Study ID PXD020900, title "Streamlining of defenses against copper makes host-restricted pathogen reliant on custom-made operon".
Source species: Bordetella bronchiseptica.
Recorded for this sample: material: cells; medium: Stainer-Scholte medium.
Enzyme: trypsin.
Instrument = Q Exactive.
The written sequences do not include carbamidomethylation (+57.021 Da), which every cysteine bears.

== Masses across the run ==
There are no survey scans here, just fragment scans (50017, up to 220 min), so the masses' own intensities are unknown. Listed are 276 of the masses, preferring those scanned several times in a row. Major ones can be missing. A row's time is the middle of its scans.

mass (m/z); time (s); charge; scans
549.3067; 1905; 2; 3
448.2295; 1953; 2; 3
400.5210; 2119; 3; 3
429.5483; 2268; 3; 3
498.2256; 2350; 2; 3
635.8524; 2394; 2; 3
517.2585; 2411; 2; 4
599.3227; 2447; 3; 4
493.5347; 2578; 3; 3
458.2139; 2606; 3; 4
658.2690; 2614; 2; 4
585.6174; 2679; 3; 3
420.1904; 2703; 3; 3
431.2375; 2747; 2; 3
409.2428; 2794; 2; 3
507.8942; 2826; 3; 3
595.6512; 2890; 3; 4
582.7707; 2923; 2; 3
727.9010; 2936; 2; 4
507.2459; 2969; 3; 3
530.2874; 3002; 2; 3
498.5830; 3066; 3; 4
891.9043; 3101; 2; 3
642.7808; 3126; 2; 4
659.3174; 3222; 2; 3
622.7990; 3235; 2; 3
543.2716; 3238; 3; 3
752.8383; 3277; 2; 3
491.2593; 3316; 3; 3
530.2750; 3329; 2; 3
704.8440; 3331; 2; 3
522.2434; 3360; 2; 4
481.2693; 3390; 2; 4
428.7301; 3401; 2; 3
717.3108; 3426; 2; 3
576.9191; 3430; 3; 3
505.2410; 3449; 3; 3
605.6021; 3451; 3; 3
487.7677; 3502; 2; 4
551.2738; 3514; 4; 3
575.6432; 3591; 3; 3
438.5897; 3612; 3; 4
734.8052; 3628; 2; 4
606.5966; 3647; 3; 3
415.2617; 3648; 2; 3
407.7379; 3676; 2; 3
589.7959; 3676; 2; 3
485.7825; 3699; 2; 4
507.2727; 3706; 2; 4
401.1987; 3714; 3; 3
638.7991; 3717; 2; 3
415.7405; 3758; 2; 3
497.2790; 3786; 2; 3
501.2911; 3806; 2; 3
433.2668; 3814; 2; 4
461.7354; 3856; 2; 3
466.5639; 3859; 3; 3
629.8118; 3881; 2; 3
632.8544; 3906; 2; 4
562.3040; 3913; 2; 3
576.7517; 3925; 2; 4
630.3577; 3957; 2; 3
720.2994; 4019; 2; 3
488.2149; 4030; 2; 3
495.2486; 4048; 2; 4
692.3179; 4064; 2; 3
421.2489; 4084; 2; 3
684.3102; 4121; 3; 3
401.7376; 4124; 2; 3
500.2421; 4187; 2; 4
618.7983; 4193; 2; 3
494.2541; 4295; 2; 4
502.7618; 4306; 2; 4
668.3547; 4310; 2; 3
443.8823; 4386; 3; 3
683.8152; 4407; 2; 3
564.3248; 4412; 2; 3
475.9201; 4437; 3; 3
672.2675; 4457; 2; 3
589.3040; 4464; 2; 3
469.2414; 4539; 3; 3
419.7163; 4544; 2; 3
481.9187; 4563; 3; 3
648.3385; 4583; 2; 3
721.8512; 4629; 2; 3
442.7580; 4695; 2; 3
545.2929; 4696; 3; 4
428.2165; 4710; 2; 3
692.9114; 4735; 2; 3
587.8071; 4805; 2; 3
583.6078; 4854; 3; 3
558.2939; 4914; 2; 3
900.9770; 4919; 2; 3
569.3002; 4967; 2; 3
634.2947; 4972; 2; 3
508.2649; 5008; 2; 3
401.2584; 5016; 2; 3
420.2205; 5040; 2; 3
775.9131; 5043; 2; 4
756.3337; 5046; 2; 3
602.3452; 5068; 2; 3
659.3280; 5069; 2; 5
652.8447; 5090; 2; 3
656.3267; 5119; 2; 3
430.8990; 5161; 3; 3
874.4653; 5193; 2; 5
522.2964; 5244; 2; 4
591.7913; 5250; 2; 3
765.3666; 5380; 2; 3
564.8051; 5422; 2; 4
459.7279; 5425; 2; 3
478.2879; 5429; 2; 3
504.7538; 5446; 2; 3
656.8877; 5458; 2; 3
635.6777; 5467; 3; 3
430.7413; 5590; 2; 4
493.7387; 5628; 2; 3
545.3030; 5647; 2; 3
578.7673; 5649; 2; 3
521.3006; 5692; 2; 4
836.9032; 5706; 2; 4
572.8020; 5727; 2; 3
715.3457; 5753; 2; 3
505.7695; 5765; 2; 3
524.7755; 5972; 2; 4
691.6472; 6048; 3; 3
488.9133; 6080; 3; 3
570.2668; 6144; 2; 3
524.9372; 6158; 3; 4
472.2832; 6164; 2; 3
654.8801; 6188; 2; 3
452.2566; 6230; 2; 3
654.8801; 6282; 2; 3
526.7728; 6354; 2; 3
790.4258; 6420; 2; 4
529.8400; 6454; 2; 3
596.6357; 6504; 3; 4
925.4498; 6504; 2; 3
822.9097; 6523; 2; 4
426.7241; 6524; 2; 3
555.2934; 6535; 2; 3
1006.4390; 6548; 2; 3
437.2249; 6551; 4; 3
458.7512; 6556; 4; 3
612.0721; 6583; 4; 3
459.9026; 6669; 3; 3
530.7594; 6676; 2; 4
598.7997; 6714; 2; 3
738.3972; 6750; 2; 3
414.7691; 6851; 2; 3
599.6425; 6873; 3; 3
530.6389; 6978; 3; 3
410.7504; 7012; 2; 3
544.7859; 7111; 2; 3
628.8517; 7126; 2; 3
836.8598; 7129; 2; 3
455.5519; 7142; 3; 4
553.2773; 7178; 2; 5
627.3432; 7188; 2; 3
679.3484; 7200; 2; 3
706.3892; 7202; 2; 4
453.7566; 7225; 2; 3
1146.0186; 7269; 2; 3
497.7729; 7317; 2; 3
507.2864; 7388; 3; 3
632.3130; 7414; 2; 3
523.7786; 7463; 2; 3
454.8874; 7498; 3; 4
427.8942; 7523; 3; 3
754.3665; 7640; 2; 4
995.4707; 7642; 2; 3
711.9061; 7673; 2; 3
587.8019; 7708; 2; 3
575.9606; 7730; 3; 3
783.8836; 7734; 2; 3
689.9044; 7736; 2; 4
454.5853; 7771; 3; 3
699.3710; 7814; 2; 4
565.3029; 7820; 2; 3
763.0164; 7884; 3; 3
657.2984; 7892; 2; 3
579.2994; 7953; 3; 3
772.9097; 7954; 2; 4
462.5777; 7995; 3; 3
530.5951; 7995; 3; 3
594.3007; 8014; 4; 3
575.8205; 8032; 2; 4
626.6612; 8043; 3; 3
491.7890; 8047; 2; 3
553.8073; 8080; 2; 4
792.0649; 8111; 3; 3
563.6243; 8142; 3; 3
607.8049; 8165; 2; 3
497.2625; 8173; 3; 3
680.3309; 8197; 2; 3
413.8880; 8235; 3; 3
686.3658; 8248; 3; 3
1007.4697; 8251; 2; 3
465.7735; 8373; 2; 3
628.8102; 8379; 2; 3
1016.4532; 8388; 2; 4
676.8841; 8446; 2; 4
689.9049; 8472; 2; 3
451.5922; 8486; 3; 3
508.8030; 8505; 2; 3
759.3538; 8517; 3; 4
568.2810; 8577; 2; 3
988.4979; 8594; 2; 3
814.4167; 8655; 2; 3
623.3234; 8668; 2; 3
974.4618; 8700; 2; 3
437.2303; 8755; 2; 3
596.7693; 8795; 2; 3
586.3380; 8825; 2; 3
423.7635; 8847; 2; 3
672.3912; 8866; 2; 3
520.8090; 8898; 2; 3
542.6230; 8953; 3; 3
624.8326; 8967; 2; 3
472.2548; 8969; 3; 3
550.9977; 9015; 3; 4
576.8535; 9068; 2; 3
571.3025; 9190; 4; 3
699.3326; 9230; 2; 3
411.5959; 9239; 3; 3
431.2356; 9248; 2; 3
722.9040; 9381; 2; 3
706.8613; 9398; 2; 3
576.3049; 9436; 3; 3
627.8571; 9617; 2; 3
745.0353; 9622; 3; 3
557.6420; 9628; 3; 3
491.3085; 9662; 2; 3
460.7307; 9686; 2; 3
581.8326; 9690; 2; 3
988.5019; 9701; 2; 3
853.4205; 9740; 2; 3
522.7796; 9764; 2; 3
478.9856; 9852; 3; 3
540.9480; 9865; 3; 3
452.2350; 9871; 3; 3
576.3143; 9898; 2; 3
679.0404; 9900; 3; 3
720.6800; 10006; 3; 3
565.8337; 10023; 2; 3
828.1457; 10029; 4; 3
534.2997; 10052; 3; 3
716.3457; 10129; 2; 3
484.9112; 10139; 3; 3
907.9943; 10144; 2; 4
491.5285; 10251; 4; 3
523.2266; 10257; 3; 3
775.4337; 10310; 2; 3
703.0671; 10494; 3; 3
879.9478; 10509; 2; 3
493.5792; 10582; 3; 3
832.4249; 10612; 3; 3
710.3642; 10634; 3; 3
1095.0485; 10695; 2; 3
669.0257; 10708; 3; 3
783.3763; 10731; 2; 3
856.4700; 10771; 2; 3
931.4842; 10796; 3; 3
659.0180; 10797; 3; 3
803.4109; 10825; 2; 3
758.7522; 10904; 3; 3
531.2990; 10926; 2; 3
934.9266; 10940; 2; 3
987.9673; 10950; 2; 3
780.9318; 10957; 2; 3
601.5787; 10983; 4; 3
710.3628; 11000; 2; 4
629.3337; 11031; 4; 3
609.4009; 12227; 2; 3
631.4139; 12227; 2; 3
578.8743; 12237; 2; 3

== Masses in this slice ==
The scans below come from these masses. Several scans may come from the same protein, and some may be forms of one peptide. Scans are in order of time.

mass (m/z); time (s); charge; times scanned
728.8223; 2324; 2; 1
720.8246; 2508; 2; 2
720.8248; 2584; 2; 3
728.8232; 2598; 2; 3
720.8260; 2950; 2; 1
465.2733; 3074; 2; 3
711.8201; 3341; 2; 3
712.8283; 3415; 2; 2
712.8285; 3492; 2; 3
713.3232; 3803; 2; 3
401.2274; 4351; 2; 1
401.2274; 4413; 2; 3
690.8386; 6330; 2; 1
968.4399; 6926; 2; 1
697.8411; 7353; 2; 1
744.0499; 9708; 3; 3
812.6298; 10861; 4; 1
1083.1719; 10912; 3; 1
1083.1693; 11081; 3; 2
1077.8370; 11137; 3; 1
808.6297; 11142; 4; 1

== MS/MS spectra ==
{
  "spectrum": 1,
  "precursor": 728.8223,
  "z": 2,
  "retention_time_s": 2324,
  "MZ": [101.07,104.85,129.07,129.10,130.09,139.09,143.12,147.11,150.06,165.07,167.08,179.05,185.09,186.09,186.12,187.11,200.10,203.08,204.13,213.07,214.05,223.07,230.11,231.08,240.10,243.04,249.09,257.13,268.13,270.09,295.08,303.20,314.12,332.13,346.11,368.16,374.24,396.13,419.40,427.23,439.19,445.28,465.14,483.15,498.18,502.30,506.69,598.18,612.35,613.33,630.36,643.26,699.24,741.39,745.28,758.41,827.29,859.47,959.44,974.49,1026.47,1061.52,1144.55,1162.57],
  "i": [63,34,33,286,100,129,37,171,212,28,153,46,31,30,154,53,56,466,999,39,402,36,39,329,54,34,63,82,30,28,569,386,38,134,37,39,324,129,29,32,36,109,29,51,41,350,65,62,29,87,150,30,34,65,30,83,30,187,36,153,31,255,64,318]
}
Potential peptides:
- M(ox)M(ox)TSDTQQGAAVGK - 99%
From: ABC transport solute-binding protein (BB2025, A0A0H3LL49)
Assigned peaks: 101.07: imm. Q, 129.07: int(GA), 129.10: y1-H2O+, 130.09: y1-NH3+, 147.11: y1+, 186.09: int(QG), 186.12: y2-H2O+, 187.11: y2-NH3+, 200.10: int(GAA), 204.13: y2+, 230.11: int(TQ), 231.08: b2-CH4SO+, 249.09: int(M(ox)T), 257.13: int(QQ), 295.08: b2+, 303.20: y3+, 332.13: b3-CH4SO+, 374.24: y4+, 396.13: b3+, 445.28: y5+, 465.14: b4-H2O+, 483.15: b4+, 502.30: y6+, 598.18: b5+, 613.33: y7-NH3+, 630.36: y7+, 699.24: b6+, 741.39: y8-NH3+, 758.41: y8+, 827.29: b7+, 859.47: y9+, 974.49: y10+, 1061.52: y11+, 1144.55: y12-H2O+, 1162.57: y12+

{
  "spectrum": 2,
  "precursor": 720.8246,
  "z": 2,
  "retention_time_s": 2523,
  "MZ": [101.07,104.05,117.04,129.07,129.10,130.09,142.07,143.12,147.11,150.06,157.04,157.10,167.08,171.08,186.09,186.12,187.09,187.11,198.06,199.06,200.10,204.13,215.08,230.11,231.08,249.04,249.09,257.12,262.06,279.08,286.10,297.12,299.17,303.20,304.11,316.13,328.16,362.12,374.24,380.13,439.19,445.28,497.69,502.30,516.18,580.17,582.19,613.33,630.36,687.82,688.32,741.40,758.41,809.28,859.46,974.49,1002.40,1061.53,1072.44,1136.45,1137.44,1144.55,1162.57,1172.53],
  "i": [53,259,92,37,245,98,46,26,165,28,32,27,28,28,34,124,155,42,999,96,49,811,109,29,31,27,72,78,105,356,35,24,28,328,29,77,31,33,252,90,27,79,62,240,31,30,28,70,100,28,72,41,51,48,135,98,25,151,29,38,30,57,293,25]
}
Compared with scan 1, this peptide measures about 16.00 Da lighter. Recurring here: scan 1's y5+, y6+, y7+, y8+, y9+, y10+, y11+ and y12+. Shifted by that mass: scan 1's b2+ to 279.08, b3+ to 380.13, b5+ to 582.19.
Potential peptides:
- MM(ox)TSDTQQGAAVGK - 80%
- M(ox)MTSDTQQGAAVGK - 15%
These differ only in where the modification sits.
From: ABC transport solute-binding protein (BB2025, A0A0H3LL49)
Assigned peaks (best match): 101.07: imm. Q, 104.05: imm. M, 129.07: int(GA), 129.10: y1-H2O+, 130.09: y1-NH3+, 147.11: y1+, 157.10: int(VG), 186.09: int(QG), 186.12: y2-H2O+, 187.11: y2-NH3+, 200.10: int(GAA), 204.13: y2+, 215.08: b2-CH4SO+, 230.11: int(TQ), 231.08: int(M(ox)T-H2O), 249.09: int(M(ox)T), 257.12: int(QQ), 279.08: b2+, 286.10: int(TSD-H2O), 299.17: int(GAAV), 303.20: y3+, 304.11: int(TSD), 316.13: b3-CH4SO+, 328.16: int(QGAA), 362.12: b3-H2O+, 374.24: y4+, 380.13: b3+, 445.28: y5+, 502.30: y6+, 582.19: b5+, 613.33: y7-NH3+, 630.36: y7+, 758.41: y8+, 859.46: y9+, 974.49: y10+, 1061.53: y11+, 1144.55: y12-H2O+, 1162.57: y12+

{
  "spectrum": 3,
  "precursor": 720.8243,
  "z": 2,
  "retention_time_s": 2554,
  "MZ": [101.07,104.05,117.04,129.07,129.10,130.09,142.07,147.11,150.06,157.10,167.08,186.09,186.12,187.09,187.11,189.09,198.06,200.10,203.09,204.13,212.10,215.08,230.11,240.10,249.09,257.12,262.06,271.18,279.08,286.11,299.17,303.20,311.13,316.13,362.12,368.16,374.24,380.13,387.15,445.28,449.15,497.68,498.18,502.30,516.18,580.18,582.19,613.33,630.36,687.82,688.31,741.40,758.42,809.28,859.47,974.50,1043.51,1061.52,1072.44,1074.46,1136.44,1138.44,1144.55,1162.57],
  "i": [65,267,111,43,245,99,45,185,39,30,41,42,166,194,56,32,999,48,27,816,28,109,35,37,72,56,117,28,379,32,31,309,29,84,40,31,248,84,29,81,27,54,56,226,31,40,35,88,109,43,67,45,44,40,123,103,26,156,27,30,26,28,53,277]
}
Relative to scan 1, this peptide measures about 16.00 Da lighter. The peaks in common include that scan's y5+, y6+, y7+, y8+, y9+, y10+, y11+ and y12+. Shifted by that mass: that scan's b2+ to 279.08, b3+ to 380.13, b5+ to 582.19.
Potential peptides:
- MM(ox)TSDTQQGAAVGK - 80%
- M(ox)MTSDTQQGAAVGK - 20%
These differ only in where the modification sits.
From: ABC transport solute-binding protein (BB2025, A0A0H3LL49)
Assigned peaks (best match): 101.07: imm. Q, 104.05: imm. M, 129.07: int(GA), 129.10: y1-H2O+, 130.09: y1-NH3+, 147.11: y1+, 157.10: int(VG), 186.09: int(QG), 186.12: y2-H2O+, 187.11: y2-NH3+, 189.09: int(TS), 200.10: int(GAA), 204.13: y2+, 212.10: int(TQ-H2O), 215.08: b2-CH4SO+, 230.11: int(TQ), 249.09: int(M(ox)T), 257.12: int(QQ), 279.08: b2+, 299.17: int(GAAV), 303.20: y3+, 316.13: b3-CH4SO+, 362.12: b3-H2O+, 374.24: y4+, 380.13: b3+, 445.28: y5+, 449.15: b4-H2O+, 502.30: y6+, 582.19: b5+, 613.33: y7-NH3+, 630.36: y7+, 758.42: y8+, 859.47: y9+, 974.50: y10+, 1043.51: y11-H2O+, 1061.52: y11+, 1074.46: b11-CH4SO+, 1138.44: b11+, 1162.57: y12+

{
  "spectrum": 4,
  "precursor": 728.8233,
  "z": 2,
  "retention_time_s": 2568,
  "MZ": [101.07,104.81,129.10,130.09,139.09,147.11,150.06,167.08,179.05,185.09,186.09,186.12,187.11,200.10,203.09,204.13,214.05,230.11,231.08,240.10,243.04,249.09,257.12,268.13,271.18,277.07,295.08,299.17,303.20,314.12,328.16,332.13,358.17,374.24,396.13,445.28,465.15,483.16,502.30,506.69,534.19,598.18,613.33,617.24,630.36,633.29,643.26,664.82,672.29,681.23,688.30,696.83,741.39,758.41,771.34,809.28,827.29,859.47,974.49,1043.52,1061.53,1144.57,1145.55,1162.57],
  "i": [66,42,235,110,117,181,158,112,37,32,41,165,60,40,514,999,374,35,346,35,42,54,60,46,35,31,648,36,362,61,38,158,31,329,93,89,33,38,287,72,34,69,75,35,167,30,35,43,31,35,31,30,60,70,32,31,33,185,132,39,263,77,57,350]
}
Same precursor as scan 1, but 4 min later. The peaks in common include that scan's y5+, y6+, y7+, y8+, y9+, y10+, y11+ and y12+.
Potential peptides:
- M(ox)M(ox)TSDTQQGAAVGK - 99%
From: ABC transport solute-binding protein (BB2025, A0A0H3LL49)
Assigned peaks: 101.07: imm. Q, 129.10: y1-H2O+, 130.09: y1-NH3+, 147.11: y1+, 186.09: int(QG), 186.12: y2-H2O+, 187.11: y2-NH3+, 200.10: int(GAA), 204.13: y2+, 230.11: int(TQ), 231.08: b2-CH4SO+, 249.09: int(M(ox)T), 257.12: int(QQ), 277.07: b2-H2O+, 295.08: b2+, 299.17: int(GAAV), 303.20: y3+, 328.16: int(QGAA), 332.13: b3-CH4SO+, 358.17: int(TQQ), 374.24: y4+, 396.13: b3+, 445.28: y5+, 465.15: b4-H2O+, 483.16: b4+, 502.30: y6+, 534.19: b5-CH4SO+, 598.18: b5+, 613.33: y7-NH3+, 630.36: y7+, 681.23: b6-H2O+, 696.83: prec-CH4SO++, 741.39: y8-NH3+, 758.41: y8+, 809.28: b7-H2O+, 827.29: b7+, 859.47: y9+, 974.49: y10+, 1043.52: y11-H2O+, 1061.53: y11+, 1144.57: y12-H2O+, 1145.55: y12-NH3+, 1162.57: y12+

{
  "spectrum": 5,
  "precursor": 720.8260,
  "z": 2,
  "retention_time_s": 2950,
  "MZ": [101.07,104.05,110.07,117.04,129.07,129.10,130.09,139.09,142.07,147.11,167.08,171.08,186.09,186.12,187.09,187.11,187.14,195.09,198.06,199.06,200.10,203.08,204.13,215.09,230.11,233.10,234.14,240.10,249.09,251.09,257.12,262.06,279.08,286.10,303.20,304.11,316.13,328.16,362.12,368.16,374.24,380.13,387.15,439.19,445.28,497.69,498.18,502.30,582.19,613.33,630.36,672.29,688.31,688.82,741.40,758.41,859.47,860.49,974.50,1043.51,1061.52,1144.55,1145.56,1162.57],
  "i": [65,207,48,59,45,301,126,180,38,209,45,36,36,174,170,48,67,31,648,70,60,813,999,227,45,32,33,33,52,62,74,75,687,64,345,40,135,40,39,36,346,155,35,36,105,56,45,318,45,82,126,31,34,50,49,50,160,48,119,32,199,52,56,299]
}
Relative to scan 1, this peptide measures about 15.99 Da lighter. The peaks in common include that scan's y5+, y6+, y7+, y8+, y9+, y10+, y11+ and y12+. Moved by the same mass: that scan's b2+ to 279.08, b3+ to 380.13, b5+ to 582.19.
Potential peptides:
- MM(ox)TSDTQQGAAVGK - 75%
- M(ox)MTSDTQQGAAVGK - 25%
These differ only in where the modification sits.
From: ABC transport solute-binding protein (BB2025, A0A0H3LL49)
Assigned peaks (best match): 101.07: imm. Q, 104.05: imm. M, 129.07: int(GA), 129.10: y1-H2O+, 130.09: y1-NH3+, 147.11: y1+, 186.09: int(QG), 186.12: y2-H2O+, 187.11: y2-NH3+, 200.10: int(GAA), 204.13: y2+, 215.09: b2-CH4SO+, 230.11: int(TQ), 249.09: int(M(ox)T), 251.09: a2+, 257.12: int(QQ), 279.08: b2+, 286.10: int(TSD-H2O), 303.20: y3+, 304.11: int(TSD), 316.13: b3-CH4SO+, 328.16: int(QGAA), 362.12: b3-H2O+, 374.24: y4+, 380.13: b3+, 445.28: y5+, 502.30: y6+, 582.19: b5+, 613.33: y7-NH3+, 630.36: y7+, 758.41: y8+, 859.47: y9+, 974.50: y10+, 1043.51: y11-H2O+, 1061.52: y11+, 1144.55: y12-H2O+, 1145.56: y12-H2O+ 13C, 1162.57: y12+

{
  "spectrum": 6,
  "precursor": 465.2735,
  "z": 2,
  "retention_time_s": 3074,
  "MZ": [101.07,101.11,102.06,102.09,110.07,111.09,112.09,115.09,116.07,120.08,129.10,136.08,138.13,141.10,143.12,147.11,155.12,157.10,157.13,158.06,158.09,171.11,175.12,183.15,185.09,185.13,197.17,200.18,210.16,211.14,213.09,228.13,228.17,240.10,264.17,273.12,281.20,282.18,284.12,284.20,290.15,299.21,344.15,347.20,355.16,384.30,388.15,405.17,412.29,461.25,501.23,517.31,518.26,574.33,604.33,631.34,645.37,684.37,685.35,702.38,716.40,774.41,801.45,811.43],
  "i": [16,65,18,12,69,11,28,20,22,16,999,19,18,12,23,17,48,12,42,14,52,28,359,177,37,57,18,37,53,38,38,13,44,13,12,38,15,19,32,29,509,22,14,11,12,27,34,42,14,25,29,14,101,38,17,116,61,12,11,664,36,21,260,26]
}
Potential peptides:
- KVAIIDDR - 99%
From: ABC transport solute-binding protein (BB2025, A0A0H3LL49)
Assigned peaks: 101.11: a1+, 112.09: imm. R-NH3, 143.12: int(VA-CO), 157.13: int(AI-CO), 158.09: y1-NH3+, 171.11: int(VA), 175.12: y1+, 185.13: int(AI), 200.18: a2+, 210.16: b2-H2O+, 211.14: b2-NH3+, 228.17: b2+, 273.12: y2-NH3+, 281.20: b3-H2O+, 282.18: b3-NH3+, 284.20: int(VAI), 290.15: y2+, 299.21: b3+, 344.15: int(IDD), 384.30: a4+, 388.15: y3-NH3+, 405.17: y3+, 412.29: b4+, 501.23: y4-NH3+, 518.26: y4+, 631.34: y5+, 684.37: y6-H2O+, 685.35: y6-NH3+, 702.38: y6+, 801.45: y7+

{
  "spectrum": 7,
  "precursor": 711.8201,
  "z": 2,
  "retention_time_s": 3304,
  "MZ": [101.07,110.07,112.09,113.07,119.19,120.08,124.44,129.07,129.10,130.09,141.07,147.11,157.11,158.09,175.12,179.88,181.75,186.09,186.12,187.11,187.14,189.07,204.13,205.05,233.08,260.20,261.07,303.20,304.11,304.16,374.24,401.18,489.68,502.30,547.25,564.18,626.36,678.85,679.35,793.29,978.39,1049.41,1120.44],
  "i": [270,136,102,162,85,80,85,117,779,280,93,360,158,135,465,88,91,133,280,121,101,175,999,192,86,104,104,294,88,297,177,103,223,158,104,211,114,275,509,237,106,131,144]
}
Against scan 1, this peptide measures about 34.00 Da lighter. Recurring here: scan 1's y1+, y2+, y3+, y4+ and y6+. Shifted by that mass: that scan's b5+ to 564.18, b7+ to 793.29.
Potential peptides:
- M(ox)MTSD(-h2o)TQQGAAVGK - 70%
- M(ox)MTSDT(-h2o)QQGAAVGK - 5%
- M(ox)MT(-h2o)SDTQQGAAVGK - 5%
- anything else - 20%
These differ only in where the modification sits.
From: ABC transport solute-binding protein (BB2025, A0A0H3LL49), if the peptide is right
Assigned peaks (best match): 101.07: imm. Q, 129.10: y1-H2O+, 130.09: y1-NH3+, 147.11: y1+, 186.12: y2-H2O+, 187.11: y2-NH3+, 204.13: y2+, 261.07: b2-H2O+, 303.20: y3+, 374.24: y4+, 502.30: y6+, 564.18: b5+, 793.29: b7+, 1049.41: b10+, 1120.44: b11+

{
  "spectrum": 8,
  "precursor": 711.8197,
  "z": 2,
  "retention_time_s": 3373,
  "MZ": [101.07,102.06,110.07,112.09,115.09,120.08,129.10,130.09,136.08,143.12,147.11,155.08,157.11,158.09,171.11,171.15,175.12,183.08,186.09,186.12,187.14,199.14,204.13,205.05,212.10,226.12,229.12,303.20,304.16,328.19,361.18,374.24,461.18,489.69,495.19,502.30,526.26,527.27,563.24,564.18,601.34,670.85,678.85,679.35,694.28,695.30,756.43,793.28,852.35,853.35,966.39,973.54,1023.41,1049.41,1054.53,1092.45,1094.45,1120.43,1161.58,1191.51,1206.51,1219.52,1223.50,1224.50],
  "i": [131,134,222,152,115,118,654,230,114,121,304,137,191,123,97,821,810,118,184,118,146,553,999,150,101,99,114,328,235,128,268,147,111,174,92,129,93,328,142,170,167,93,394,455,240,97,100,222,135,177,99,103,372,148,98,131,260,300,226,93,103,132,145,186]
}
Potential peptides:
- VVEAGNGTMSDADR with an M+1 precursor - 90%
Assigned peaks: 102.06: imm. E, 112.09: imm. R-NH3, 157.11: y1-H2O+, 158.09: y1-NH3+, 171.15: a2+, 175.12: y1+, 199.14: b2+, 328.19: b3+, 361.18: y3+, 563.24: y5+, 694.28: y6+, 852.35: y8+, 853.35: y8+ 13C, 966.39: y9+, 1023.41: y10+, 1094.45: y11+, 1223.50: y12+, 1224.50: y12+ 13C

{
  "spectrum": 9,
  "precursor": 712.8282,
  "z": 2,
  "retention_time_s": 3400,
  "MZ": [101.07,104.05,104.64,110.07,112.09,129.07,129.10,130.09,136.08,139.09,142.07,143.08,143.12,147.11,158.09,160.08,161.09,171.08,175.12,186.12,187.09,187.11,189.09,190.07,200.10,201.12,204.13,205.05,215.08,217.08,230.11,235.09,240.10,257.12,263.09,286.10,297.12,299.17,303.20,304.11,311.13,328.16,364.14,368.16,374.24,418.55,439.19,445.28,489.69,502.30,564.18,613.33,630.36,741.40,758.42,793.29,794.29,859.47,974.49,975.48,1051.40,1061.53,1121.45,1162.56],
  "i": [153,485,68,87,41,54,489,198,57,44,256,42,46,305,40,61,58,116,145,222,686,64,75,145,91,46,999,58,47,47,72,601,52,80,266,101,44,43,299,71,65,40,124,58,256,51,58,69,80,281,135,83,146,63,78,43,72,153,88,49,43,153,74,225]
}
Relative to scan 1, this peptide measures about 31.99 Da lighter. The peaks in common include that scan's y5+, y6+, y7+, y8+, y9+, y10+, y11+ and y12+. Moved by the same mass: scan 1's b2+ to 263.09, b3+ to 364.14.
Potential peptides:
- MMTSDTQQGAAVGK - 99%
From: ABC transport solute-binding protein (BB2025, A0A0H3LL49)
Assigned peaks: 101.07: imm. Q, 104.05: imm. M, 129.07: int(GA), 129.10: y1-H2O+, 130.09: y1-NH3+, 143.08: int(AA), 147.11: y1+, 161.09: int(TS-CO), 171.08: int(TS-H2O), 186.12: y2-H2O+, 187.11: y2-NH3+, 189.09: int(TS), 200.10: int(GAA), 204.13: y2+, 217.08: int(DT), 230.11: int(TQ), 235.09: a2+, 257.12: int(QQ), 263.09: b2+, 286.10: int(TSD-H2O), 299.17: int(GAAV), 303.20: y3+, 304.11: int(TSD), 328.16: int(QGAA), 364.14: b3+, 374.24: y4+, 445.28: y5+, 502.30: y6+, 613.33: y7-NH3+, 630.36: y7+, 741.40: y8-NH3+, 758.42: y8+, 859.47: y9+, 974.49: y10+, 1061.53: y11+, 1162.56: y12+

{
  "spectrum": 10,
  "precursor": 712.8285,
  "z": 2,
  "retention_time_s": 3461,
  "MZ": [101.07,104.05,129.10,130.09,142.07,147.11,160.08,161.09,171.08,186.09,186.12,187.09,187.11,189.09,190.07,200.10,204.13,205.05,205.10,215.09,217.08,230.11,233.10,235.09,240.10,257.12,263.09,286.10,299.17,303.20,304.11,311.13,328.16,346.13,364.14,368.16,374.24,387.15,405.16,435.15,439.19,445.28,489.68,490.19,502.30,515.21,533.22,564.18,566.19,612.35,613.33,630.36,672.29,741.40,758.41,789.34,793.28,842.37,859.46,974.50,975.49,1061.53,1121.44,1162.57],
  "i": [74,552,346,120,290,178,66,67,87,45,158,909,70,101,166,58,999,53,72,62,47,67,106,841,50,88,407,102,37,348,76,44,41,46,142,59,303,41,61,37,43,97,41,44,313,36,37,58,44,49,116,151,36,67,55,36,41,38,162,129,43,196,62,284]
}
Same precursor as scan 9. The peaks in common include scan 9's y5+, y6+, y7+, y8+, y9+, y10+, y11+ and y12+.
Potential peptides:
- MMTSDTQQGAAVGK - 99%
From: ABC transport solute-binding protein (BB2025, A0A0H3LL49)
Assigned peaks: 101.07: imm. Q, 104.05: imm. M, 129.10: y1-H2O+, 130.09: y1-NH3+, 147.11: y1+, 161.09: int(TS-CO), 171.08: int(TS-H2O), 186.09: int(QG), 186.12: y2-H2O+, 187.11: y2-NH3+, 189.09: int(TS), 200.10: int(GAA), 204.13: y2+, 205.10: int(MT-CO), 215.09: int(MT-H2O), 217.08: int(DT), 230.11: int(TQ), 233.10: int(MT), 235.09: a2+, 257.12: int(QQ), 263.09: b2+, 286.10: int(TSD-H2O), 299.17: int(GAAV), 303.20: y3+, 304.11: int(TSD), 328.16: int(QGAA), 346.13: b3-H2O+, 364.14: b3+, 374.24: y4+, 405.16: int(TSDT), 435.15: int(MTSD), 445.28: y5+, 502.30: y6+, 613.33: y7-NH3+, 630.36: y7+, 758.41: y8+, 859.46: y9+, 974.50: y10+, 1061.53: y11+, 1162.57: y12+

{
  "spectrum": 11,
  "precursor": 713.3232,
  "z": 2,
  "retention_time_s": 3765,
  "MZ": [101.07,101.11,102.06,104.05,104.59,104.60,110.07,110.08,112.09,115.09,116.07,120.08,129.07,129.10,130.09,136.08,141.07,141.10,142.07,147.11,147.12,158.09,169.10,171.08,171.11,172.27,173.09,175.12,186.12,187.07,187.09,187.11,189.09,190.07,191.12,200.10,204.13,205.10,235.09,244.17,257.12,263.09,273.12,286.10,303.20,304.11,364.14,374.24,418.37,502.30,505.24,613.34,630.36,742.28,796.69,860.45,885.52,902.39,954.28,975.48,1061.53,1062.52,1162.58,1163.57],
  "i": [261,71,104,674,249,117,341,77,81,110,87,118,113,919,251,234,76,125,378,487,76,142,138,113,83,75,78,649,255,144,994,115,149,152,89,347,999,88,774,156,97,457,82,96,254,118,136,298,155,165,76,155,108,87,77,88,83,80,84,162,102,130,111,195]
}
Relative to scan 10, this peptide measures about 0.99 Da heavier. The peaks in common include that scan's b2+, b3+, y1+, y2+, y3+, y4+, y6+ and y7+. Moved by the same mass: scan 10's y9+ to 860.45, y10+ to 975.48, y11+ to 1062.52, y12+ to 1163.57.
Potential peptides:
- MMTSDTQ(deam)QGAAVGK - 95%
From: ABC transport solute-binding protein (BB2025, A0A0H3LL49)
Assigned peaks: 101.07: imm. Q, 101.11: imm. K, 104.05: imm. M, 129.10: y1-H2O+, 130.09: y1-NH3+, 147.11: y1+, 186.12: y2-H2O+, 187.11: y2-NH3+, 200.10: int(GAA), 204.13: y2+, 235.09: a2+, 257.12: int(QGA), 263.09: b2+, 286.10: int(TSD-H2O), 303.20: y3+, 304.11: int(TSD), 364.14: b3+, 374.24: y4+, 502.30: y6+, 630.36: y7+, 860.45: y9+, 975.48: y10+, 1062.52: y11+, 1163.57: y12+

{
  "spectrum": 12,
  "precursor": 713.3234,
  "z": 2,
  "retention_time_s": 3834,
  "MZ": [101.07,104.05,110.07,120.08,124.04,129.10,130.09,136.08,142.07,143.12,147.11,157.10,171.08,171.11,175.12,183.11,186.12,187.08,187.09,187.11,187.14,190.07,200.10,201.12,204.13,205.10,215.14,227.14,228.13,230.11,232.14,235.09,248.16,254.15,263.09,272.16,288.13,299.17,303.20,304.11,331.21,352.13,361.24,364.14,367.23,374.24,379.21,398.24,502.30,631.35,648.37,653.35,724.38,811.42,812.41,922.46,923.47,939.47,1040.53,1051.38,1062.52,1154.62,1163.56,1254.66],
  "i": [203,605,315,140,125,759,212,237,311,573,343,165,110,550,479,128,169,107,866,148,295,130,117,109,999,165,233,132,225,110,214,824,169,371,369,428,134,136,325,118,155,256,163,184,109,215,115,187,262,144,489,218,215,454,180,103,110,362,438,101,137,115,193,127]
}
The same precursor as scan 11. A modification may sit on another residue here, which would move the fragments between the two sites. Shared peaks include scan 11's b3+, y1+, y2+, y3+, y4+, y6+, y11+ and y12+.
Potential peptides:
- MMTSDTQQ(deam)GAAVGK - 90%
- MMTSDTQ(deam)QGAAVGK - 5%
These differ only in where the modification sits.
From: ABC transport solute-binding protein (BB2025, A0A0H3LL49)
Assigned peaks (best match): 101.07: imm. Q, 104.05: imm. M, 129.10: y1-H2O+, 130.09: y1-NH3+, 147.11: y1+, 186.12: y2-H2O+, 187.11: y2-NH3+, 200.10: int(GAA), 204.13: y2+, 228.13: int(AVG), 235.09: a2+, 263.09: b2+, 299.17: int(GAAV), 303.20: y3+, 304.11: int(TSD), 364.14: b3+, 374.24: y4+, 502.30: y6+, 631.35: y7+, 1062.52: y11+, 1163.56: y12+

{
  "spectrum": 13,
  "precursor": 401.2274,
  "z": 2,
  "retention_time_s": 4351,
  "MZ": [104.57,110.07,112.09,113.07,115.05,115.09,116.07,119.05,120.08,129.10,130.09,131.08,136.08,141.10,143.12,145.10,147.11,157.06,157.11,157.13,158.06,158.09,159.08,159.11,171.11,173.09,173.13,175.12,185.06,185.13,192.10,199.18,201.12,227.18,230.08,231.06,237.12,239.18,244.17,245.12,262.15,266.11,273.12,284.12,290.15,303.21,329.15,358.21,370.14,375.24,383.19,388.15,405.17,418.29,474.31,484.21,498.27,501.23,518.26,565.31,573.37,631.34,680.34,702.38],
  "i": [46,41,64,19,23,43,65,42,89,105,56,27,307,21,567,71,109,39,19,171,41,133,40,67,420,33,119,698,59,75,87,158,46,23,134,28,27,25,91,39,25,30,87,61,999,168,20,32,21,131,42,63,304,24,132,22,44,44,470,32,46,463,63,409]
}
Relative to scan 6, this peptide measures about 128.09 Da lighter. Recurring here: that scan's y1+, y2+, y3+, y4+, y5+ and y6+. Moved by the same mass: that scan's b3+ to 171.11 (b2+ here).
Potential peptides:
- VAIIDDR - 99%
From: ABC transport solute-binding protein (BB2025, A0A0H3LL49)
Assigned peaks: 112.09: imm. R-NH3, 143.12: a2+, 157.11: y1-H2O+, 157.13: int(AI-CO), 158.09: y1-NH3+, 171.11: b2+, 175.12: y1+, 185.13: int(AI), 199.18: int(II-CO), 227.18: int(II), 231.06: int(DD), 273.12: y2-NH3+, 290.15: y2+, 388.15: y3-NH3+, 405.17: y3+, 501.23: y4-NH3+, 518.26: y4+, 631.34: y5+, 702.38: y6+

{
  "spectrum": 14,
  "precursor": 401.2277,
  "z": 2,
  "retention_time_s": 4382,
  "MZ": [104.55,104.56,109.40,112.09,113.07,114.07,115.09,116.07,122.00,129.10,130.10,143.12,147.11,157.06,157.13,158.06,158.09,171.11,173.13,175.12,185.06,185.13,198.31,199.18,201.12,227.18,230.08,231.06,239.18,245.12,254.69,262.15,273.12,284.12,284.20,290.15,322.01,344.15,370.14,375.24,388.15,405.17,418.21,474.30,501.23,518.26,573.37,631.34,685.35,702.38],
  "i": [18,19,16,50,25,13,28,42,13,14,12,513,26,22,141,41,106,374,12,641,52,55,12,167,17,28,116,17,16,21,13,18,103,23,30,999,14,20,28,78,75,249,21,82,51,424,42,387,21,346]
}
The same precursor as scan 13. Recurring here: scan 13's b2+, y1+, y2+, y3+, y4+, y5+ and y6+.
Potential peptides:
- VAIIDDR - 99%
From: ABC transport solute-binding protein (BB2025, A0A0H3LL49)
Assigned peaks: 112.09: imm. R-NH3, 143.12: a2+, 157.13: int(AI-CO), 158.09: y1-NH3+, 171.11: b2+, 175.12: y1+, 185.13: int(AI), 199.18: int(II-CO), 227.18: int(II), 231.06: int(DD), 273.12: y2-NH3+, 284.20: b3+, 290.15: y2+, 344.15: int(IDD), 388.15: y3-NH3+, 405.17: y3+, 501.23: y4-NH3+, 518.26: y4+, 631.34: y5+, 685.35: y6-NH3+, 702.38: y6+

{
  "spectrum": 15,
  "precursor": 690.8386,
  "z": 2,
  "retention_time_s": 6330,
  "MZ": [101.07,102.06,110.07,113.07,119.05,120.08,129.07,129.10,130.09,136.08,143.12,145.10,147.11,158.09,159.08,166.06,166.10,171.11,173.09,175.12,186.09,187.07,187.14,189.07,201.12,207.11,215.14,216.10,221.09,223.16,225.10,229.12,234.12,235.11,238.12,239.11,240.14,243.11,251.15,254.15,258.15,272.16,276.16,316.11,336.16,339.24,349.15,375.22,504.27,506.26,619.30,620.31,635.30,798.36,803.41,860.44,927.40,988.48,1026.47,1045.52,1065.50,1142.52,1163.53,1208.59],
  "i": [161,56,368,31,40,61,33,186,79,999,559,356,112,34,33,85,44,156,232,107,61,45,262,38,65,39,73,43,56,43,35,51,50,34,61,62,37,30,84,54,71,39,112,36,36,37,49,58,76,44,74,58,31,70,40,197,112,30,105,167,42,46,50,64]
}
Potential peptides:
- TAYGQGLADEVEK - 99%
From: ABC transport solute-binding protein (BB2025, A0A0H3LL49)
Assigned peaks: 101.07: imm. Q, 102.06: imm. E, 129.10: y1-H2O+, 130.09: y1-NH3+, 136.08: imm. Y, 145.10: a2+, 147.11: y1+, 173.09: b2+, 243.11: int(GQG), 258.15: y2-H2O+, 316.11: int(ADE), 336.16: b3+, 349.15: int(YGQ), 375.22: y3+, 504.27: y4+, 619.30: y5+, 803.41: y7+, 860.44: y8+, 988.48: y9+, 1045.52: y10+, 1208.59: y11+

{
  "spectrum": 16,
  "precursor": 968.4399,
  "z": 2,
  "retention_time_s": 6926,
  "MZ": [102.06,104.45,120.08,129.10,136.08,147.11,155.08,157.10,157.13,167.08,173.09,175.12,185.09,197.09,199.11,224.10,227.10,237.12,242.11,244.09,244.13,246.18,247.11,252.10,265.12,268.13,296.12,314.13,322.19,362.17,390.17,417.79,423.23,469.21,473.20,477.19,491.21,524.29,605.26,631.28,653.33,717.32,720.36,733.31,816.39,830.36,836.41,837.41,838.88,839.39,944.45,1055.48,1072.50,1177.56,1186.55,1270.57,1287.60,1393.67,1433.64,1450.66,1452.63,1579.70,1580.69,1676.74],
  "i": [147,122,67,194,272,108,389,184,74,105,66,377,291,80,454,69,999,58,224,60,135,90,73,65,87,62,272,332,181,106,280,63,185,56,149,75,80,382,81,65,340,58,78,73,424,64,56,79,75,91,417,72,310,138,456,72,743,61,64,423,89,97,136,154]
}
Potential peptides:
- ATSPEYTNQQYETTFR - 99%
From: ABC transport solute-binding protein (BB2025, A0A0H3LL49)
Assigned peaks: 102.06: imm. E, 120.08: imm. F, 136.08: imm. Y, 155.08: b2-H2O+, 157.10: int(SP-CO), 167.08: int(SP-H2O), 173.09: b2+, 175.12: y1+, 185.09: int(SP), 199.11: int(PE-CO), 227.10: int(PE), 237.12: int(YT-CO), 242.11: b3-H2O+, 247.11: int(YT-H2O), 265.12: int(YT), 296.12: int(SPE-H2O), 314.13: int(SPE), 322.19: y2+, 390.17: int(PEY), 423.23: y3+, 477.19: int(SPEY), 491.21: int(PEYT), 524.29: y4+, 605.26: int(PEYTN), 631.28: b6-H2O+, 653.33: y5+, 717.32: y11-NH3++, 733.31: int(PEYTNQ), 816.39: y6+, 830.36: y13-NH3++, 838.88: y13++, 839.39: y13++ 13C, 944.45: y7+, 1055.48: y8-NH3+, 1072.50: y8+, 1186.55: y9+, 1270.57: y10-NH3+, 1287.60: y10+, 1433.64: y11-NH3+, 1450.66: y11+, 1579.70: y12+, 1676.74: y13+

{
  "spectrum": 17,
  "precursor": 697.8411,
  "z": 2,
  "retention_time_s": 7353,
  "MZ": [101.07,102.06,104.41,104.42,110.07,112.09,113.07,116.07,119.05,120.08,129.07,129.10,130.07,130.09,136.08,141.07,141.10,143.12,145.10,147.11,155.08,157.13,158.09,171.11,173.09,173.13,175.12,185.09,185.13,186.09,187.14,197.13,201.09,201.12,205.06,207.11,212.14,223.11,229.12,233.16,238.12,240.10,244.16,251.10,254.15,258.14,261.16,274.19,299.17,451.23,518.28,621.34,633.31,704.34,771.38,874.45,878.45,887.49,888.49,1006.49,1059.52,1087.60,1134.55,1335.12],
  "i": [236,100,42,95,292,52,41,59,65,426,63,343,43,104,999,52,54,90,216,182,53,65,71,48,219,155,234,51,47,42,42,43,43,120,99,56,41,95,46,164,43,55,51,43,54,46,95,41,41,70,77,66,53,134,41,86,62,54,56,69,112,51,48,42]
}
Against scan 15, the neutral mass is about 14.00 Da heavier. The peaks in common include scan 15's b2+ and y1+. Shifted by that mass: scan 15's y4+ to 518.28, y5+ to 633.31, y8+ to 874.45, y10+ to 1059.52.
Potential peptides:
- TAYGQGLADE(me)VEK - 75%
- TAYGQGLADEVE(me)K - 5%
- TAYGQGLAD(me)EVEK - 5%
These differ only in where the modification sits.
From: ABC transport solute-binding protein (BB2025, A0A0H3LL49)
Assigned peaks (best match): 101.07: imm. Q, 102.06: imm. E, 129.10: y1-H2O+, 130.09: y1-NH3+, 136.08: imm. Y, 145.10: a2+, 147.11: y1+, 155.08: b2-H2O+, 173.09: b2+, 258.14: y2-H2O+, 299.17: int(QGL), 518.28: y4+, 633.31: y5+, 704.34: y6+, 874.45: y8+, 1059.52: y10+

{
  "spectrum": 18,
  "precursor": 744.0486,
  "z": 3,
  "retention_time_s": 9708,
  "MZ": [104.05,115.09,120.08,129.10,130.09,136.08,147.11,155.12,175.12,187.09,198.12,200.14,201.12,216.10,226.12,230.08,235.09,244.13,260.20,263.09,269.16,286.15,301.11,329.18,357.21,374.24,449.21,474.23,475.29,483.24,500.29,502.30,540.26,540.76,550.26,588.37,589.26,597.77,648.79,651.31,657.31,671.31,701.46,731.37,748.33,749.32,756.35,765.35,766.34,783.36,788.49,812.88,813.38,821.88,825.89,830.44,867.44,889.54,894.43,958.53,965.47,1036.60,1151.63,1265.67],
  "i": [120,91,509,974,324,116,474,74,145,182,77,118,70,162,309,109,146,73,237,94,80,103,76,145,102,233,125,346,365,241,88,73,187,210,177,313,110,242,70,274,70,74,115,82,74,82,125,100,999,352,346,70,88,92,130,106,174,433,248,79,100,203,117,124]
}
Potential peptides:
- REYTTDKANDFTSILTNIK - 99%
From: ABC transport solute-binding protein (BB2025, A0A0H3LL49)
Assigned peaks: 120.08: imm. F, 129.10: y1-H2O+, 130.09: y1-NH3+, 136.08: imm. Y, 147.11: y1+, 200.14: int(KA), 201.12: int(SI), 216.10: int(TN), 230.08: int(ND), 244.13: int(DK), 260.20: y2+, 286.15: b2+, 301.11: int(AND), 329.18: int(LTN), 357.21: y3-NH3+, 374.24: y3+, 449.21: b3+, 474.23: b8-H2O++, 475.29: y4+, 483.24: b8++, 540.26: b9++, 550.26: b4+, 588.37: y5+, 589.26: b10-NH3++, 597.77: b10++, 651.31: b5+, 671.31: b11++, 701.46: y6+, 749.32: b6-NH3+, 756.35: b13-H2O++, 765.35: b13++, 766.34: b6+, 788.49: y7+, 812.88: b14-H2O++, 813.38: b14-H2O++ 13C, 821.88: b14++, 889.54: y8+, 894.43: b7+, 965.47: b8+, 1036.60: y9+, 1151.63: y10+, 1265.67: y11+

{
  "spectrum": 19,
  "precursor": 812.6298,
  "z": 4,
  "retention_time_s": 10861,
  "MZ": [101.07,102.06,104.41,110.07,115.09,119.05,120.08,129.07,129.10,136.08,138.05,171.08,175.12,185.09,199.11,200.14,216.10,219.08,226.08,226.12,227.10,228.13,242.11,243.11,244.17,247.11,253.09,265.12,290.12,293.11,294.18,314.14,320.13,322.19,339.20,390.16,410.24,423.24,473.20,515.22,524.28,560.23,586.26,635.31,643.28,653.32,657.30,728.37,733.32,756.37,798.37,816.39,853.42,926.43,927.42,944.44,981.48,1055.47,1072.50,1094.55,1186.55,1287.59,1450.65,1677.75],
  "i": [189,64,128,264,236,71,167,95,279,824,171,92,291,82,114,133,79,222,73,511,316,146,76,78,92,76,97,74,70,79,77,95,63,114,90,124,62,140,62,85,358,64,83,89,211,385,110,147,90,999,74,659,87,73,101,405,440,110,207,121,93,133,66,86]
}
Relative to scan 16, the neutral mass is about 1311.62 Da heavier. Shared peaks include scan 16's y4+, y5+, y6+, y7+, y8+, y9+, y10+ and y11+.
Potential peptides:
- VYHDAGLPQIAM(ox)ATSPEYTNQQYETTFR - 99%
From: ABC transport solute-binding protein (BB2025, A0A0H3LL49)
Assigned peaks: 101.07: imm. Q, 102.06: imm. E, 110.07: imm. H, 120.08: imm. F, 129.07: int(AG), 136.08: imm. Y, 175.12: y1+, 185.09: int(SP), 199.11: int(PE-CO), 216.10: int(TN), 219.08: int(AM(ox)), 226.12: int(PQ), 227.10: int(PE), 243.11: int(NQ), 247.11: int(YT-H2O), 253.09: int(HD), 265.12: int(YT), 290.12: int(AM(ox)A), 293.11: int(EY), 314.14: int(SPE), 320.13: int(M(ox)AT), 322.19: y2+, 339.20: int(LPQ), 390.16: int(PEY), 410.24: int(PQIA), 423.24: y3+, 515.22: b4+, 524.28: y4+, 586.26: b5+, 635.31: y5-H2O+, 643.28: b6+, 653.32: y5+, 728.37: a7+, 733.32: int(PEYTNQ), 756.37: b7+, 798.37: y6-H2O+, 816.39: y6+, 853.42: b8+, 926.43: y7-H2O+, 927.42: y7-NH3+, 944.44: y7+, 981.48: b9+, 1055.47: y8-NH3+, 1072.50: y8+, 1094.55: b10+, 1186.55: y9+, 1287.59: y10+, 1450.65: y11+

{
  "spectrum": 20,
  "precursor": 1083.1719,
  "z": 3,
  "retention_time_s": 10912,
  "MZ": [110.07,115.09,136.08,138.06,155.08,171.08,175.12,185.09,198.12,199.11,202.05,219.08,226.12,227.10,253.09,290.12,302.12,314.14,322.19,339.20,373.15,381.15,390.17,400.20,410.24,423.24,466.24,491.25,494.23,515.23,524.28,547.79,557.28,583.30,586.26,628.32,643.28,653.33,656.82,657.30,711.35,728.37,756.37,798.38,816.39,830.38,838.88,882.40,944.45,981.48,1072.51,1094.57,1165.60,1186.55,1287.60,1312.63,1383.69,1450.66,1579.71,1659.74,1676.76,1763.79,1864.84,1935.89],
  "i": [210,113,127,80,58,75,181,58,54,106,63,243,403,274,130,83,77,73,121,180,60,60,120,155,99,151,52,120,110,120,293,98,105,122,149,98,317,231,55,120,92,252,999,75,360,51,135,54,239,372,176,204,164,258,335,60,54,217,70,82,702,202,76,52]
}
Same neutral mass as scan 19, in a different charge state. Recurring here: that scan's y4+, y5+, y6+, y7+, y8+, y9+, y10+ and y11+.
Potential peptides:
- VYHDAGLPQIAM(ox)ATSPEYTNQQYETTFR - 99%
From: ABC transport solute-binding protein (BB2025, A0A0H3LL49)
Assigned peaks: 110.07: imm. H, 136.08: imm. Y, 175.12: y1+, 185.09: int(SP), 198.12: int(PQ-CO), 199.11: int(PE-CO), 219.08: int(AM(ox)), 226.12: int(PQ), 227.10: int(PE), 253.09: int(HD), 290.12: int(AM(ox)A), 314.14: int(SPE), 322.19: y2+, 339.20: int(LPQ), 381.15: int(HDAG), 390.17: int(PEY), 400.20: b3+, 410.24: int(PQIA), 423.24: y3+, 491.25: b9++, 515.23: b4+, 524.28: y4+, 547.79: b10++, 557.28: int(PQIAM(ox)), 583.30: b11++, 586.26: b5+, 628.32: int(PQIAM(ox)A), 643.28: b6+, 653.33: y5+, 656.82: b12++, 728.37: a7+, 756.37: b7+, 798.38: y6-H2O+, 816.39: y6+, 830.38: y13-NH3++, 838.88: y13++, 882.40: y14++, 944.45: y7+, 981.48: b9+, 1072.51: y8+, 1094.57: b10+, 1165.60: b11+, 1186.55: y9+, 1287.60: y10+, 1312.63: b12+, 1450.66: y11+, 1579.71: y12+, 1659.74: y13-NH3+, 1676.76: y13+, 1763.79: y14+, 1864.84: y15+, 1935.89: y16+

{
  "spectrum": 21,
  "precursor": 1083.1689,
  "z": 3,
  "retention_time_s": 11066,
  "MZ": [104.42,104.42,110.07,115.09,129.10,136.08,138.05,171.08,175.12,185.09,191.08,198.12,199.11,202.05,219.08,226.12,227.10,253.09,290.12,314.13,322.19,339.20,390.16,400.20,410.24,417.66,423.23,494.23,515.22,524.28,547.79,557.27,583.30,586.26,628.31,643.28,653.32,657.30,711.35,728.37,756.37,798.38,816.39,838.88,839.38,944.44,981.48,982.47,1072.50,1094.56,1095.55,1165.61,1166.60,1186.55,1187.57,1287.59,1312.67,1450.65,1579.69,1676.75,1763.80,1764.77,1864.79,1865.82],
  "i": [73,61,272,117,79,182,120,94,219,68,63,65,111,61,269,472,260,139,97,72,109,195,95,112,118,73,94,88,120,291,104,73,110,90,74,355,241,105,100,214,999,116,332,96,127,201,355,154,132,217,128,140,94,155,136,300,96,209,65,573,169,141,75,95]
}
Same neutral mass as scan 19, in a different charge state, but 3 min later. Recurring here: scan 19's y4+, y5+, y6+, y7+, y8+, y9+, y10+ and y11+.
Potential peptides:
- VYHDAGLPQIAM(ox)ATSPEYTNQQYETTFR - 99%
From: ABC transport solute-binding protein (BB2025, A0A0H3LL49)
Assigned peaks: 110.07: imm. H, 136.08: imm. Y, 175.12: y1+, 185.09: int(SP), 191.08: int(AM(ox)-CO), 198.12: int(PQ-CO), 199.11: int(PE-CO), 219.08: int(AM(ox)), 226.12: int(PQ), 227.10: int(PE), 253.09: int(HD), 290.12: int(AM(ox)A), 314.13: int(SPE), 322.19: y2+, 339.20: int(LPQ), 390.16: int(PEY), 400.20: b3+, 410.24: int(PQIA), 423.23: y3+, 515.22: b4+, 524.28: y4+, 547.79: b10++, 557.27: int(PQIAM(ox)), 583.30: b11++, 586.26: b5+, 628.31: int(PQIAM(ox)A), 643.28: b6+, 653.32: y5+, 728.37: a7+, 756.37: b7+, 798.38: y6-H2O+, 816.39: y6+, 838.88: y13++, 839.38: y13++ 13C, 944.44: y7+, 981.48: b9+, 1072.50: y8+, 1094.56: b10+, 1165.61: b11+, 1186.55: y9+, 1287.59: y10+, 1450.65: y11+, 1579.69: y12+, 1676.75: y13+, 1763.80: y14+

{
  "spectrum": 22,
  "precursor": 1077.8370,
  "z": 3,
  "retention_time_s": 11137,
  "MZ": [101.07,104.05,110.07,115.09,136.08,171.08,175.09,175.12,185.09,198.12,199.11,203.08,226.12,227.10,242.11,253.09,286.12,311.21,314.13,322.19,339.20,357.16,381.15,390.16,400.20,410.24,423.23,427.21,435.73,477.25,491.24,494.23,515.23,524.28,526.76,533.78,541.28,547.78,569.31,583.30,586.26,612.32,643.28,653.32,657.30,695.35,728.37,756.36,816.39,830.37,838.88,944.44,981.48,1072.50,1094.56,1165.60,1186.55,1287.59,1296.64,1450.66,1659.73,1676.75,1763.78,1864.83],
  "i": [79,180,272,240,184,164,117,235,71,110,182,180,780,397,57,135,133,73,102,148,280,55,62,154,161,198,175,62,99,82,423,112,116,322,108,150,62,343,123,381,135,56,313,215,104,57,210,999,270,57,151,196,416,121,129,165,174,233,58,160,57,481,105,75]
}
Compared with scan 21, the neutral mass is about 16.00 Da lighter. The peaks in common include scan 21's y7+, y8+, y9+, y10+, y11+, y13+, y13++ and y14+.
Potential peptides:
- VYHDAGLPQIAMATSPEYTNQQYETTFR - 99%
From: ABC transport solute-binding protein (BB2025, A0A0H3LL49)
Assigned peaks: 101.07: imm. Q, 104.05: imm. M, 110.07: imm. H, 136.08: imm. Y, 175.09: int(AM-CO), 175.12: y1+, 185.09: int(SP), 198.12: int(PQ-CO), 199.11: int(PE-CO), 203.08: int(AM), 226.12: int(PQ), 227.10: int(PE), 253.09: int(HD), 314.13: int(SPE), 322.19: y2+, 339.20: int(LPQ), 381.15: int(HDAG), 390.16: int(PEY), 400.20: b3+, 410.24: int(PQIA), 423.23: y3+, 427.21: b8++, 491.24: b9++, 515.23: b4+, 524.28: y4+, 541.28: int(PQIAM), 547.78: b10++, 583.30: b11++, 586.26: b5+, 612.32: int(PQIAMA), 643.28: b6+, 653.32: y5+, 728.37: a7+, 756.36: b7+, 816.39: y6+, 830.37: y13-NH3++, 838.88: y13++, 944.44: y7+, 981.48: b9+, 1072.50: y8+, 1094.56: b10+, 1165.60: b11+, 1186.55: y9+, 1287.59: y10+, 1296.64: b12+, 1450.66: y11+, 1659.73: y13-NH3+, 1676.75: y13+, 1763.78: y14+, 1864.83: y15+

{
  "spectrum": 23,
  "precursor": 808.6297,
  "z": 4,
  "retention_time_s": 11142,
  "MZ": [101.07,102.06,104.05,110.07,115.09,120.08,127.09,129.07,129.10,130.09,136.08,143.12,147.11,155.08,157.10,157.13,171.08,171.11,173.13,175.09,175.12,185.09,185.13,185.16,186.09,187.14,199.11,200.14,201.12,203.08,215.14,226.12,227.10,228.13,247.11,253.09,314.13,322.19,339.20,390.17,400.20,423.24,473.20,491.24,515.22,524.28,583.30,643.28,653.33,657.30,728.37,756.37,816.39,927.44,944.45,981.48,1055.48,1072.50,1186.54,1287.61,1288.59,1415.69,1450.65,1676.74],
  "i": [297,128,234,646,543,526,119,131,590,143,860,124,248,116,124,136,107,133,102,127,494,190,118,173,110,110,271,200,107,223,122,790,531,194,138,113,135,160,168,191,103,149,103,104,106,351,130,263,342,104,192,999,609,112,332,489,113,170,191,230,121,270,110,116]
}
The same neutral mass as scan 22, in a different charge state and at about the same time. The peaks in common include scan 22's y5+, y6+, y7+, y8+, y9+, y10+, y11+ and y13+.
Potential peptides:
- VYHDAGLPQIAMATSPEYTNQQYETTFR - 99%
From: ABC transport solute-binding protein (BB2025, A0A0H3LL49)
Assigned peaks: 101.07: imm. Q, 102.06: imm. E, 104.05: imm. M, 110.07: imm. H, 120.08: imm. F, 129.07: int(AG), 136.08: imm. Y, 143.12: int(GL-CO), 157.10: int(SP-CO), 157.13: int(IA-CO), 171.11: int(GL), 175.09: int(AM-CO), 175.12: y1+, 185.09: int(SP), 185.13: int(IA), 199.11: int(PE-CO), 203.08: int(AM), 226.12: int(PQ), 227.10: int(PE), 253.09: int(HD), 314.13: int(SPE), 322.19: y2+, 339.20: int(LPQ), 390.17: int(PEY), 400.20: b3+, 423.24: y3+, 491.24: b9++, 515.22: b4+, 524.28: y4+, 583.30: b11++, 643.28: b6+, 653.33: y5+, 728.37: a7+, 756.37: b7+, 816.39: y6+, 944.45: y7+, 981.48: b9+, 1055.48: y8-NH3+, 1072.50: y8+, 1186.54: y9+, 1287.61: y10+, 1450.65: y11+, 1676.74: y13+

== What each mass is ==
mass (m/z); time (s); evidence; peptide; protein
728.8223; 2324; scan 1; M(ox)M(ox)TSDTQQGAAVGK; ABC transport solute-binding protein (A0A0H3LL49)
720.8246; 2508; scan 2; MM(ox)TSDTQQGAAVGK (site uncertain); ABC transport solute-binding protein (A0A0H3LL49)
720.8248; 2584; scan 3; MM(ox)TSDTQQGAAVGK (site uncertain); ABC transport solute-binding protein (A0A0H3LL49)
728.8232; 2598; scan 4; M(ox)M(ox)TSDTQQGAAVGK; ABC transport solute-binding protein (A0A0H3LL49)
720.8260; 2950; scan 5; MM(ox)TSDTQQGAAVGK (site uncertain); ABC transport solute-binding protein (A0A0H3LL49)
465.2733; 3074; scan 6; KVAIIDDR; ABC transport solute-binding protein (A0A0H3LL49)
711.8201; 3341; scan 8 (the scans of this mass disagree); VVEAGNGTMSDADR with an M+1 precursor; -
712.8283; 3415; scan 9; MMTSDTQQGAAVGK; ABC transport solute-binding protein (A0A0H3LL49)
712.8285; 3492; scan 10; MMTSDTQQGAAVGK; ABC transport solute-binding protein (A0A0H3LL49)
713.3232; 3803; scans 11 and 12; MMTSDTQ(deam)QGAAVGK; ABC transport solute-binding protein (A0A0H3LL49)
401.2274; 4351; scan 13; VAIIDDR; ABC transport solute-binding protein (A0A0H3LL49)
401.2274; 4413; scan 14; VAIIDDR; ABC transport solute-binding protein (A0A0H3LL49)
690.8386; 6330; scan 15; TAYGQGLADEVEK; ABC transport solute-binding protein (A0A0H3LL49)
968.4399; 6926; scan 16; ATSPEYTNQQYETTFR; ABC transport solute-binding protein (A0A0H3LL49)
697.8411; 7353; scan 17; TAYGQGLADE(me)VEK (site uncertain); ABC transport solute-binding protein (A0A0H3LL49)
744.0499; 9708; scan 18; REYTTDKANDFTSILTNIK; ABC transport solute-binding protein (A0A0H3LL49)
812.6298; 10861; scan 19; VYHDAGLPQIAM(ox)ATSPEYTNQQYETTFR; ABC transport solute-binding protein (A0A0H3LL49)
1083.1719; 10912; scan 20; VYHDAGLPQIAM(ox)ATSPEYTNQQYETTFR; ABC transport solute-binding protein (A0A0H3LL49)
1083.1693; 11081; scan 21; VYHDAGLPQIAM(ox)ATSPEYTNQQYETTFR; ABC transport solute-binding protein (A0A0H3LL49)
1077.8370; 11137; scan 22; VYHDAGLPQIAMATSPEYTNQQYETTFR; ABC transport solute-binding protein (A0A0H3LL49)
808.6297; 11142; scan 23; VYHDAGLPQIAMATSPEYTNQQYETTFR; ABC transport solute-binding protein (A0A0H3LL49)

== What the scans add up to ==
- Scans 1, 2, 3, 4, 5, 6, 9, 10, 11, 12, 13, 14, 15, 16, 17, 18, 19, 20, 21, 22 and 23: 7 peptides of ABC transport solute-binding protein (BB2025, A0A0H3LL49). These scans cover residues 116-157, 167-187 and 199-217 of its 381 residues. Scan 7 may belong here too.